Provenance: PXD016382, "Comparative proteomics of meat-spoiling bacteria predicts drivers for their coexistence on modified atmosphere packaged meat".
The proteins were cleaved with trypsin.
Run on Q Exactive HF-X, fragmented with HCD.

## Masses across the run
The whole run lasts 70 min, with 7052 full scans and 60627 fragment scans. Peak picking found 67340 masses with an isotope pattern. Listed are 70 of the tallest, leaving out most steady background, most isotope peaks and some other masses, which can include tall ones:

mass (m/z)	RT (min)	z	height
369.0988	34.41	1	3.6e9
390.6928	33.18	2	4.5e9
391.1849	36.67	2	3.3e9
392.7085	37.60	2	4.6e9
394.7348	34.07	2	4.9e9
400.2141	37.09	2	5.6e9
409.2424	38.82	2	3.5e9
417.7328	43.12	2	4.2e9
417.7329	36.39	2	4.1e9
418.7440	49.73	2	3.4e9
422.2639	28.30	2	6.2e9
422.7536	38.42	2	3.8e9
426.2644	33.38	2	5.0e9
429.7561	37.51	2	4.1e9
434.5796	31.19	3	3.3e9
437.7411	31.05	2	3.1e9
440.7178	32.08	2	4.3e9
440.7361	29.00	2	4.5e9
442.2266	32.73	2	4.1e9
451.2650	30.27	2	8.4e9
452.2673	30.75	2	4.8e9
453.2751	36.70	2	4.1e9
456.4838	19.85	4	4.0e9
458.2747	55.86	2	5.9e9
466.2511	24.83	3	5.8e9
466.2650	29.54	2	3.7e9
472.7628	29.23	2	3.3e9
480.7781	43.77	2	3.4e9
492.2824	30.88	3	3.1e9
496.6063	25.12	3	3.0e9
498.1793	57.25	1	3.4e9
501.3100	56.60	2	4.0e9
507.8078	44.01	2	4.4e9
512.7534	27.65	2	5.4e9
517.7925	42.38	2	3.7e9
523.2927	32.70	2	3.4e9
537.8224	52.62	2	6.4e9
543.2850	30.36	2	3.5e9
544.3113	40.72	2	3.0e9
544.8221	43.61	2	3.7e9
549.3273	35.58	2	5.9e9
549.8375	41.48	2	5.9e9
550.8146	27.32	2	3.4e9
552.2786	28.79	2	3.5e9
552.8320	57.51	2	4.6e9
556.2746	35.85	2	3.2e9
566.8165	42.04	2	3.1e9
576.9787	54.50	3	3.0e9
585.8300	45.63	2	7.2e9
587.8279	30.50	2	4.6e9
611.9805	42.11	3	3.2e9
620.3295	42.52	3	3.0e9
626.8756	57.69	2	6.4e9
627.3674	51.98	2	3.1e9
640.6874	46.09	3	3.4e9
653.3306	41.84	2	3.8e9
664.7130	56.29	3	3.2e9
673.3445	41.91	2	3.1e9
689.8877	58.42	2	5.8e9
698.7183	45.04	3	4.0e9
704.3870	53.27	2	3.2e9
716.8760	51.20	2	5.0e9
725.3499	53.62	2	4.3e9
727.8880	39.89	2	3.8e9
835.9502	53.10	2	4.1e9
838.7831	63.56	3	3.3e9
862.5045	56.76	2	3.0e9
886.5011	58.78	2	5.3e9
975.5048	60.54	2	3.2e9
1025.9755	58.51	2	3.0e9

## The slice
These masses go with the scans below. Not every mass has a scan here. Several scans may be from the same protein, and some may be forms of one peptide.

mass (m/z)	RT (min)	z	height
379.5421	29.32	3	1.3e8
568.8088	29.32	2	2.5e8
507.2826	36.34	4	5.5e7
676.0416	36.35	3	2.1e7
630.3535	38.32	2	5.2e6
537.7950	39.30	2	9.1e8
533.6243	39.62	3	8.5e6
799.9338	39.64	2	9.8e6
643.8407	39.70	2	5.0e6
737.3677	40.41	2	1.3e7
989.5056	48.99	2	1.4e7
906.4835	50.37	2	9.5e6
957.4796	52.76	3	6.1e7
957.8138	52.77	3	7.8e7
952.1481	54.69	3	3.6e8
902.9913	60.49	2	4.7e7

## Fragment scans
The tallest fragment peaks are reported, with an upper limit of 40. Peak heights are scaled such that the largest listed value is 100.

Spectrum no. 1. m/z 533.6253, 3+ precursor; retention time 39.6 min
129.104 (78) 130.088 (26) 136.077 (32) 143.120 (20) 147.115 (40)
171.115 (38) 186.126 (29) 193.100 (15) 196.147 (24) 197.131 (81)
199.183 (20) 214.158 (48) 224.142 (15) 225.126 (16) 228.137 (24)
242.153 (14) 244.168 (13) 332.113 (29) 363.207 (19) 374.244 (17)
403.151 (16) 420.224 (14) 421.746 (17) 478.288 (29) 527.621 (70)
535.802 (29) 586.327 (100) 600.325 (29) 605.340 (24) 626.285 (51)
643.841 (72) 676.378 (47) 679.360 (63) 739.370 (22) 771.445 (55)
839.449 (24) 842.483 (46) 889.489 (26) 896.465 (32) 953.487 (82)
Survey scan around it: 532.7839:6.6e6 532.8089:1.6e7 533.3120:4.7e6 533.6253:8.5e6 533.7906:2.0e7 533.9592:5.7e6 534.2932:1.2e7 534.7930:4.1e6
Ions assigned:
129.10  y1-H2O
130.09  y1-NH3
147.12  y1
186.13  internal-GK
214.16  a2
224.14  b2-H2O
225.13  b2-NH3
228.14  internal-NI
242.15  b2
332.11  internal-SED
374.24  y3
403.15  internal-ASED
421.75  y8++
478.29  y9++
527.62  precursor-H2O+++
535.80  y10++
586.33  y5
600.33  y11++
626.29  b6-H2O
643.84  y12++
679.36  y13++
739.37  b7-H2O
771.45  y7
842.48  y8
ID: QLASEDLAGKPDNIK
Assignment confidence: 0.99
Next best: none in contention
Protein: Elongation factor Ts (tsf, A0A9Q3T072)

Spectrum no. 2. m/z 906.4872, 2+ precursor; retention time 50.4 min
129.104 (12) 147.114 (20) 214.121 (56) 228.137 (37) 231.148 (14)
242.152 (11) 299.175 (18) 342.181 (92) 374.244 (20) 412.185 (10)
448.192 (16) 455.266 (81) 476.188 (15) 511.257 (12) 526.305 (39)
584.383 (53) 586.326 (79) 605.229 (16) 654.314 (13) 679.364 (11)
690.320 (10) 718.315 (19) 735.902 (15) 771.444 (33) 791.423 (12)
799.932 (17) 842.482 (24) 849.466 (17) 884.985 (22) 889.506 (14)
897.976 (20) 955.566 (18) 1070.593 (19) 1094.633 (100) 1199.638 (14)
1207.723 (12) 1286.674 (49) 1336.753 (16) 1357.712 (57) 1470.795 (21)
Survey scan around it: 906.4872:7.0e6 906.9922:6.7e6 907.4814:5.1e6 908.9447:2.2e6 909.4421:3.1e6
Against scan 1, the neutral mass is about 213.11 Da heavier. Recurring here: scan 1's y1, y3, y5, y7, y8 and y13++. Moved by the same mass: that scan's b2 to 455.27 (b4 here).
Ions assigned:
129.10  y1-H2O
147.11  y1
214.12  b2
228.14  internal-VQ
242.15  internal-QL
342.18  b3
374.24  y3
455.27  b4
526.31  b5
586.33  y5
679.36  y13++
735.90  y14++
771.44  y7
791.42  y15-NH3++
799.93  y15++
842.48  y8
849.47  y16++
897.98  precursor-NH3++
955.57  y9
1070.59  y10
1199.64  y11
1286.67  y12
1357.71  y13
1470.80  y14
ID: (carb)-AVQLASEDLAGKPDNIK
Assignment confidence: 0.90
Next best: none in contention
Protein: Elongation factor Ts (tsf, A0A9Q3T072)

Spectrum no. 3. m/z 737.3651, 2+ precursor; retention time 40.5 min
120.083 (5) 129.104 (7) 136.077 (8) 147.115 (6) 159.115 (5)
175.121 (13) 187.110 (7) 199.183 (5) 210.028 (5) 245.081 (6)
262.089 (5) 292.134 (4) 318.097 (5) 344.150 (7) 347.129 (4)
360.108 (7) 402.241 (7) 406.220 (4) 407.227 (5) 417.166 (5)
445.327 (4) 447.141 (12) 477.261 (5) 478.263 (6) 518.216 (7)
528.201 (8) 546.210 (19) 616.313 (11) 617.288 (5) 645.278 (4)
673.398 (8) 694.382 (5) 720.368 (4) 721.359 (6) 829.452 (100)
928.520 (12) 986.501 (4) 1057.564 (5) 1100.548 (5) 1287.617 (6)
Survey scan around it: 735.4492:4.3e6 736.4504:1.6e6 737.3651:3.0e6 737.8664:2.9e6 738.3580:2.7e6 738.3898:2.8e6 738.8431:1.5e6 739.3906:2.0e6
Ions assigned:
159.12  a2
175.12  y1
187.11  b2
245.08  internal-DE
318.10  internal-SDD
344.15  internal-DEV
360.11  internal-DDE
406.22  y7-H2O++
417.17  b4
447.14  internal-SDDE
518.22  a5
528.20  b5-H2O
546.21  b5
617.29  a6
645.28  b6
829.45  y7
928.52  y8
1057.56  y9
1287.62  y11
ID: VSDDEVPTEVVER
Assignment confidence: 0.90
Next best: none in contention
Protein: Elongation factor Ts (tsf, A0A9Q3T072)

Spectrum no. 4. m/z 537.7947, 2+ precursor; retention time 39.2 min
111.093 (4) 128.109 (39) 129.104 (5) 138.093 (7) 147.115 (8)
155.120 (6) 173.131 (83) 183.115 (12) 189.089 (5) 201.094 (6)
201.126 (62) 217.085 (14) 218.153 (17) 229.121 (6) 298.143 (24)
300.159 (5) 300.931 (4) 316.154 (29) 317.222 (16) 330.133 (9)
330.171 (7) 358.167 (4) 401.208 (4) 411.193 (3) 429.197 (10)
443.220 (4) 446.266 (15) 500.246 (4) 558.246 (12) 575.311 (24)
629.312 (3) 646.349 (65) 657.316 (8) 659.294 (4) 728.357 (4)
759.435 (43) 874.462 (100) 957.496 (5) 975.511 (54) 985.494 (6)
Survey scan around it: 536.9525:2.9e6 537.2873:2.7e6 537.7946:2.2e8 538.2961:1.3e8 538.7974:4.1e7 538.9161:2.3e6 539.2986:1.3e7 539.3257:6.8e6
Ions assigned:
129.10  y1-H2O
147.12  y1
173.13  a2
183.12  b2-H2O
189.09  internal-TD-CO
201.13  b2
217.09  internal-TD
218.15  y2
229.12  internal-DL
298.14  b3-H2O
300.16  internal-DLA
316.15  b3
317.22  y3
330.13  internal-AEE
330.17  internal-TDL
358.17  internal-EEV
401.21  internal-TDLA
443.22  internal-LAEE
446.27  y4
575.31  y5
646.35  y6
759.44  y7
874.46  y8
957.50  y9-H2O
975.51  y9
ID: VTDLAEEVAK
Assignment confidence: 0.99
Next best: none in contention
Protein: Elongation factor Ts (tsf, A0A9Q3T072)

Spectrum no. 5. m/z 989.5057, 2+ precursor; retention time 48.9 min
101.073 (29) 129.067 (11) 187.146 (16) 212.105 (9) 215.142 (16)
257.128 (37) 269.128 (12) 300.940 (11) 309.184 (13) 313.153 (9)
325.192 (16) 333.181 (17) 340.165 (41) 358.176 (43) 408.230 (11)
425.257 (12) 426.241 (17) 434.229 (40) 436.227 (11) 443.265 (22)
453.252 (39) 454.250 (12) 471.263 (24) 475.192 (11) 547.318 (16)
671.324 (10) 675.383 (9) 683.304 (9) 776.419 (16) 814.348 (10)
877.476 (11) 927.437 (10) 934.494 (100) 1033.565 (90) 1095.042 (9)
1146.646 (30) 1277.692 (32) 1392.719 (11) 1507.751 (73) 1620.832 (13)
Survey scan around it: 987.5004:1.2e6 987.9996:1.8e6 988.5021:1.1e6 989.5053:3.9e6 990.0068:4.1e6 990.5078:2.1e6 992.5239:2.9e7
Ions assigned:
101.07  a2
129.07  b2
187.15  internal-TL-CO
215.14  internal-TL
257.13  b3
333.18  y3
340.17  b4-H2O
358.18  b4
434.23  y4
443.27  a5
453.25  b5-H2O
471.26  b5
475.19  internal-LN(deam)DM
547.32  y5
683.30  b7-H2O
776.42  y7
814.35  b8-H2O
877.48  y8
927.44  b9-H2O
934.49  y9
1033.57  y10
1146.65  y11
1277.69  y12
1392.72  y13
1507.75  y14
1620.83  y15
ID: AGQTLN(deam)DMIVGTTQITGEK
Assignment confidence: 0.99
Next best: none in contention
Protein: Elongation factor Ts (tsf, A0A9Q3T072)

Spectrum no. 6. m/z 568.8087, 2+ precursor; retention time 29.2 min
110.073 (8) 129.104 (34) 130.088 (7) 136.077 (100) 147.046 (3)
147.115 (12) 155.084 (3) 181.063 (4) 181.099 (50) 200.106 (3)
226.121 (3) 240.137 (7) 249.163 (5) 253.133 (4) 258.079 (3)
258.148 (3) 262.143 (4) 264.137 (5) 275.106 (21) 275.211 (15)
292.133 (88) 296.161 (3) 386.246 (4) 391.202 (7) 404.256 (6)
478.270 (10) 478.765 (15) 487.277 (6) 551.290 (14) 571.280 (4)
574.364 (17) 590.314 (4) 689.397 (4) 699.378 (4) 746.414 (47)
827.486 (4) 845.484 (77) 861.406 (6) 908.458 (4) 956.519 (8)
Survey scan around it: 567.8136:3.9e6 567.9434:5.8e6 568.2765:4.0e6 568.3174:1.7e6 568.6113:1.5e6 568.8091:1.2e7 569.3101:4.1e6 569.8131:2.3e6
Ions assigned:
129.10  y1-H2O
130.09  y1-NH3
136.08  Y immonium
147.12  y1
240.14  internal-EK-H2O
258.15  internal-EK
264.14  a2
275.11  b2-NH3
275.21  y2
292.13  b2
386.25  y3-H2O
391.20  b3
404.26  y3
478.27  y9-H2O++
478.77  y9-NH3++
487.28  y9++
574.36  y5
689.40  y6
746.41  y7
845.48  y8
956.52  y9-NH3
ID: YQVGDGIEKK
Assignment confidence: 0.99
Next best: none in contention
Protein: Elongation factor Ts (tsf, A0A9Q3T072)

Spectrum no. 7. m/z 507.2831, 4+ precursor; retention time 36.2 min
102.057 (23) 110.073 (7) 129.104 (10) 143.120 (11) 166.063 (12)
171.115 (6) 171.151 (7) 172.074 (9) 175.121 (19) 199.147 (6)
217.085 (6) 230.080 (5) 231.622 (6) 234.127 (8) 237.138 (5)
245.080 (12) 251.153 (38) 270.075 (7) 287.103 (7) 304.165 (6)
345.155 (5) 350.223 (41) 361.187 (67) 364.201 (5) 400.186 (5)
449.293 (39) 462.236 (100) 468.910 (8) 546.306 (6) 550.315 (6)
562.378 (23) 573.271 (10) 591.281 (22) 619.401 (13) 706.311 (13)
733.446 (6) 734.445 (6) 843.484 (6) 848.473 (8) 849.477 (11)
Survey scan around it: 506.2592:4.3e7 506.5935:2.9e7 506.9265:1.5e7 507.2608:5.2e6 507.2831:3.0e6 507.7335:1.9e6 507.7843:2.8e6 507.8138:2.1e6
Ions assigned:
143.12  a2
171.12  b2
550.32  y10++
ID: AVQLASEDLAGKPDNIKEK
Assignment confidence: 0.60
Next best: none in contention
Protein: Elongation factor Ts (tsf, A0A9Q3T072), if the peptide is right

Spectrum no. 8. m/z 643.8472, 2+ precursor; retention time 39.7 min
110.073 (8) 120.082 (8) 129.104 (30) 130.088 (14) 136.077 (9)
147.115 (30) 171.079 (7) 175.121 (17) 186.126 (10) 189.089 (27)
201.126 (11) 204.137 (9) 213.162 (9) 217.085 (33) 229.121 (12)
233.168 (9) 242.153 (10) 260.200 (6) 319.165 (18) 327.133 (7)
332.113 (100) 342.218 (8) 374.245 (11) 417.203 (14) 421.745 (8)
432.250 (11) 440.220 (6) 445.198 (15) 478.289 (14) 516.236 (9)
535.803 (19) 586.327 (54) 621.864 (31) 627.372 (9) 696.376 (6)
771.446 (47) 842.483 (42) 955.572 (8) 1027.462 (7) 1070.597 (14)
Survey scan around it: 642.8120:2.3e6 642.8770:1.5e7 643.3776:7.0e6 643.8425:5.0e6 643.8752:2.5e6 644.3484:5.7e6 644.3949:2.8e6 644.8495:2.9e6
Against scan 1, the neutral mass is about 312.17 Da lighter. Recurring here: scan 1's y1, y3, y5, y7, y8, y8++, y9++ and y10++.
Ions assigned:
129.10  y1-H2O
130.09  y1-NH3
147.12  y1
186.13  internal-GK
189.09  a2
201.13  internal-DL-CO
217.09  b2
229.12  internal-DL
242.15  internal-LAG
260.20  y2
327.13  internal-PDN
332.11  b3
374.25  y3
417.20  a4
421.75  y8++
440.22  internal-PDNI
445.20  b4
478.29  y9++
516.24  b5
535.80  y10++
586.33  y5
771.45  y7
842.48  y8
955.57  y9
1070.60  y10
ID: SEDLAGKPDNIK
Assignment confidence: 0.90
Next best: none in contention
Protein: Elongation factor Ts (tsf, A0A9Q3T072)

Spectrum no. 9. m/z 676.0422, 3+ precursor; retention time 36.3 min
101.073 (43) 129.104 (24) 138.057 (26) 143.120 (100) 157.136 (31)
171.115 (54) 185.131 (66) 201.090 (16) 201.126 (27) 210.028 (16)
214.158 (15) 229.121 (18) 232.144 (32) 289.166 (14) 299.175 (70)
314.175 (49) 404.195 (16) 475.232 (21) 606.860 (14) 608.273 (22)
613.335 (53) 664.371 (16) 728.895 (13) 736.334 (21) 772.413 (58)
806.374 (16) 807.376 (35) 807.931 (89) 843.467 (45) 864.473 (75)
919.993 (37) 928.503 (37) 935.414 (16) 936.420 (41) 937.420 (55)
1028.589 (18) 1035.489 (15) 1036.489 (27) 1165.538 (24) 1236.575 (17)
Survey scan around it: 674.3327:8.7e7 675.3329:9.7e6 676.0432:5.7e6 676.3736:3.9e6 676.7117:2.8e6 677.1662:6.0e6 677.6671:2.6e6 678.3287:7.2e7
Ions assigned:
101.07  Q immonium
129.10  y1-H2O
143.12  a2
157.14  internal-LA-CO
171.12  b2
185.13  internal-LA
201.13  internal-DL-CO
229.12  internal-DL
299.18  b3
606.86  y11++
664.37  y12++
728.90  y13++
772.41  y14++
807.93  y15++
843.47  y7
864.47  y16++
919.99  y17-NH3++
928.50  y17++
1028.59  y9
ID: AVQLASEDLAGKPDNIKEK
Assignment confidence: 0.99
Next best: none in contention
Protein: Elongation factor Ts (tsf, A0A9Q3T072)

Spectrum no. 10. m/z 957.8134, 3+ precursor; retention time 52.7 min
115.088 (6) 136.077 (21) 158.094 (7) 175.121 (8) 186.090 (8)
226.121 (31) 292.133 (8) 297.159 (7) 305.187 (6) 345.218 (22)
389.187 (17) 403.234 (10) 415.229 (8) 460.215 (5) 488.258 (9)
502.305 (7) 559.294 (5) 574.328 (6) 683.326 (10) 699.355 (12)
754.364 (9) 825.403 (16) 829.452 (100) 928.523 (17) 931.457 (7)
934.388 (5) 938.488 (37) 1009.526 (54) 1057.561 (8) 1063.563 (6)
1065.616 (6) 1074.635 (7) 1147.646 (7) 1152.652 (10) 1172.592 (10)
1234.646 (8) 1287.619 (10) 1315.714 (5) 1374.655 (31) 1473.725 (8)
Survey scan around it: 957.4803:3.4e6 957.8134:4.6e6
Ions assigned:
136.08  Y immonium
158.09  y1-NH3
175.12  y1
226.12  internal-PQ
292.13  internal-QY
297.16  internal-APQ
389.19  internal-PQY
403.23  y3
415.23  y7++
488.26  internal-PQYV
502.31  y4
683.33  b6
699.36  b13++
754.36  b7
825.40  b8
829.45  y7
928.52  y8
931.46  y16++
938.49  b9
1009.53  b10
1057.56  y9
1172.59  y10
1234.65  b12
1287.62  y11
1374.66  y12
1473.73  y13
ID: DIAM(ox)HVAAIAPQYVSDDEVPTEVVER picked at isotope +1
Assignment confidence: 0.98
Next best: none in contention
Protein: Elongation factor Ts (tsf, A0A9Q3T072)

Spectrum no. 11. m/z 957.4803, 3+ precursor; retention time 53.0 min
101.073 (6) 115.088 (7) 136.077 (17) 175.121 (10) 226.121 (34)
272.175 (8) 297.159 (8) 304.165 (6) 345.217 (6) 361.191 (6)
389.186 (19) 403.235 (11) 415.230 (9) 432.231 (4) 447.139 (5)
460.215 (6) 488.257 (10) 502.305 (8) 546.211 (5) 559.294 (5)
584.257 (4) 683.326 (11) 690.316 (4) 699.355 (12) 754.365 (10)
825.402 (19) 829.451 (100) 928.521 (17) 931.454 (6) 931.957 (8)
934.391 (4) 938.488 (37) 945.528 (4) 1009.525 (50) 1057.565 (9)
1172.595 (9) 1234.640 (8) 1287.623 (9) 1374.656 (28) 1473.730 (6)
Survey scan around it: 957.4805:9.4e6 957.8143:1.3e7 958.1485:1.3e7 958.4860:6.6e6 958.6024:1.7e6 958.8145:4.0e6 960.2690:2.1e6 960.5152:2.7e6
Against scan 3, the neutral mass is about 1396.70 Da heavier. The peaks in common include that scan's y1, y7, y8, y9 and y11.
Ions assigned:
101.07  Q immonium
136.08  Y immonium
175.12  y1
226.12  internal-PQ
297.16  internal-APQ
304.17  y2
389.19  internal-PQY
403.24  y3
415.23  y7++
447.14  internal-SDDE
488.26  internal-PQYV
502.31  y4
584.26  b5
683.33  b6
690.32  internal-PQYVSD
699.36  b13++
754.37  b7
825.40  b8
829.45  y7
928.52  y8
931.45  y16++
931.96  y16++ 13C
938.49  b9
945.53  b10-CH4SO
1009.53  b10
1057.57  y9
1172.60  y10
1234.64  b12
1287.62  y11
1374.66  y12
1473.73  y13
ID: DIAM(ox)HVAAIAPQYVSDDEVPTEVVER
Assignment confidence: 0.99
Next best: none in contention
Protein: Elongation factor Ts (tsf, A0A9Q3T072)

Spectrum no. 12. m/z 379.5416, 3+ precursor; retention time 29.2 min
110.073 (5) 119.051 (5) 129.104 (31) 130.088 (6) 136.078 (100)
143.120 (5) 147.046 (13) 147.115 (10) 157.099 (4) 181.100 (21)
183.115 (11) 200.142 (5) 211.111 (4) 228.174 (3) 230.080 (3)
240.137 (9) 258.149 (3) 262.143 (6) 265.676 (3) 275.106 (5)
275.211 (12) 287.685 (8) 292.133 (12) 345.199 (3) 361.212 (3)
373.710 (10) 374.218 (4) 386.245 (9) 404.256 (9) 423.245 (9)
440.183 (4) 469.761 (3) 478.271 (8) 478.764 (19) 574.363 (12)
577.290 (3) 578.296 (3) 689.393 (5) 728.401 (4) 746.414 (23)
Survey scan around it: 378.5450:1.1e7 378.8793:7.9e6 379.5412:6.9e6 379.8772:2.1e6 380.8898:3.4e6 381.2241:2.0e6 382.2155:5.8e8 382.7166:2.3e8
The same neutral mass as scan 6, in a different charge state and at about the same time. The peaks in common include that scan's b2, y1, y2, y3, y5, y6 and y7.
Ions assigned:
129.10  y1-H2O
130.09  y1-NH3
136.08  Y immonium
147.12  y1
157.10  internal-VG
230.08  internal-GDG
240.14  internal-EK-H2O
258.15  internal-EK
275.11  b2-NH3
275.21  y2
287.69  y5++
292.13  b2
345.20  y6++
373.71  y7++
386.25  y3-H2O
404.26  y3
423.25  y8++
478.27  y9-H2O++
478.76  y9-NH3++
574.36  y5
689.39  y6
728.40  y7-H2O
746.41  y7
ID: YQVGDGIEKK
Assignment confidence: 0.99
Next best: none in contention
Protein: Elongation factor Ts (tsf, A0A9Q3T072)

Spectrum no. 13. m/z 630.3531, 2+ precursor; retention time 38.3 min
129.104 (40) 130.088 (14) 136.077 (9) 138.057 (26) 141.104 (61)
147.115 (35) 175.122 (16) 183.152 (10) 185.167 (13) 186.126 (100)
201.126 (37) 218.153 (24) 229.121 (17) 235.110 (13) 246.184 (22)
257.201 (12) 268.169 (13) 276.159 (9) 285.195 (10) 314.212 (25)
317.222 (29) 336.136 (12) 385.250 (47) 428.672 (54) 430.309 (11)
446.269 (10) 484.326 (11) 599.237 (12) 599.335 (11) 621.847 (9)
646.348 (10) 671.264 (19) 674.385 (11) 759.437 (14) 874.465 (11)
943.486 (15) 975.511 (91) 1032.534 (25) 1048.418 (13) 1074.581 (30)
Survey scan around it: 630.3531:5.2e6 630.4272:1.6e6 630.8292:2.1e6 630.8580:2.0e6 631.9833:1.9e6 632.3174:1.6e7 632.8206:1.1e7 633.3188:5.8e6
Against scan 4, this peptide measures about 185.12 Da heavier. The peaks in common include that scan's y1, y2, y3, y4, y6, y7, y8 and y9.
Ions assigned:
129.10  y1-H2O
130.09  y1-NH3
147.12  y1
186.13  b1
201.13  y2-NH3
218.15  y2
229.12  internal-DL
257.20  a2
268.17  b2-NH3
285.20  b2
317.22  y3
446.27  y4
621.85  precursor-NH3++
646.35  y6
759.44  y7
874.47  y8
943.49  b8
975.51  y9
1074.58  y10
ID: (cam)-KVTDLAEEVAK
Assignment confidence: 0.75
Next best: K(cam)VTDLAEEVAK - 0.15
Protein: Elongation factor Ts (tsf, A0A9Q3T072)

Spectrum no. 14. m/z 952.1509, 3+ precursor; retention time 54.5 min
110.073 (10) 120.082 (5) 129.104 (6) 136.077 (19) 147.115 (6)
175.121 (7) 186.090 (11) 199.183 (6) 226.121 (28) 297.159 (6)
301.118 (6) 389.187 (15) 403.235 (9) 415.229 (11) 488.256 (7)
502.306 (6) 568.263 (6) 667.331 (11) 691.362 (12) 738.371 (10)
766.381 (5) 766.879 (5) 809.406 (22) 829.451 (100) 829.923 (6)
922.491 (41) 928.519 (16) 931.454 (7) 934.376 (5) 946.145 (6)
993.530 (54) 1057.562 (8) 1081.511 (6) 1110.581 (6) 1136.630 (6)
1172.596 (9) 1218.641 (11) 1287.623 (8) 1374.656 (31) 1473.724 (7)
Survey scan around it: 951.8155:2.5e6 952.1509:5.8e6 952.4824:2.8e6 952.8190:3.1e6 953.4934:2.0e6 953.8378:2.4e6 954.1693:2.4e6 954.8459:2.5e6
Compared with scan 11, this peptide measures about 15.99 Da lighter. The peaks in common include scan 11's y7++, y8, y9, y10, y11, y12, y13 and y16++. Shifted by that mass: that scan's b5 to 568.26, b6 to 667.33, b7 to 738.37, b8 to 809.41, b9 to 922.49.
Ions assigned:
110.07  H immonium
136.08  Y immonium
175.12  y1
226.12  internal-PQ
297.16  internal-APQ
389.19  internal-PQY
403.24  y3
415.23  y7++
488.26  internal-PQYV
502.31  y4
568.26  b5
667.33  b6
691.36  b13++
738.37  b7
809.41  b8
829.45  y7
922.49  b9
928.52  y8
931.45  y16++
946.15  precursor-H2O+++
993.53  b10
1057.56  y9
1172.60  y10
1218.64  b12
1287.62  y11
1374.66  y12
1473.72  y13
ID: DIAMHVAAIAPQYVSDDEVPTEVVER
Assignment confidence: 0.99
Next best: none in contention
Protein: Elongation factor Ts (tsf, A0A9Q3T072)

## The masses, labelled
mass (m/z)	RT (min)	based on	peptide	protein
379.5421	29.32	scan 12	YQVGDGIEKK	tsf
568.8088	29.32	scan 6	YQVGDGIEKK	tsf
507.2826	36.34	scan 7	AVQLASEDLAGKPDNIKEK (uncertain)	tsf, if the peptide is right
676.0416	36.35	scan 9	AVQLASEDLAGKPDNIKEK	tsf
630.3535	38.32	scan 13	(cam)-KVTDLAEEVAK (site uncertain)	tsf
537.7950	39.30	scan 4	VTDLAEEVAK	tsf
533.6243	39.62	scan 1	QLASEDLAGKPDNIK	tsf
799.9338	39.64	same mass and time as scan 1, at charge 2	QLASEDLAGKPDNIK	tsf
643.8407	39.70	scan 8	SEDLAGKPDNIK	tsf
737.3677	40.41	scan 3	VSDDEVPTEVVER	tsf
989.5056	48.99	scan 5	AGQTLN(deam)DMIVGTTQITGEK	tsf
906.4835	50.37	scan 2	(carb)-AVQLASEDLAGKPDNIK	tsf
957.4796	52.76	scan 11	DIAM(ox)HVAAIAPQYVSDDEVPTEVVER	tsf
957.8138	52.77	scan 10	DIAM(ox)HVAAIAPQYVSDDEVPTEVVER picked at isotope +1	tsf
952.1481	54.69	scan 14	DIAMHVAAIAPQYVSDDEVPTEVVER	tsf
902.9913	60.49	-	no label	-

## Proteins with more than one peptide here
- Scans 1, 2, 3, 4, 5, 6, 8, 9, 10, 11, 12, 13 and 14: 10 peptides of Elongation factor Ts (tsf, A0A9Q3T072). These scans cover residues 117-135, 178-203, 206-224 and 269-288 of its 291 residues. Scan 7 may belong here too.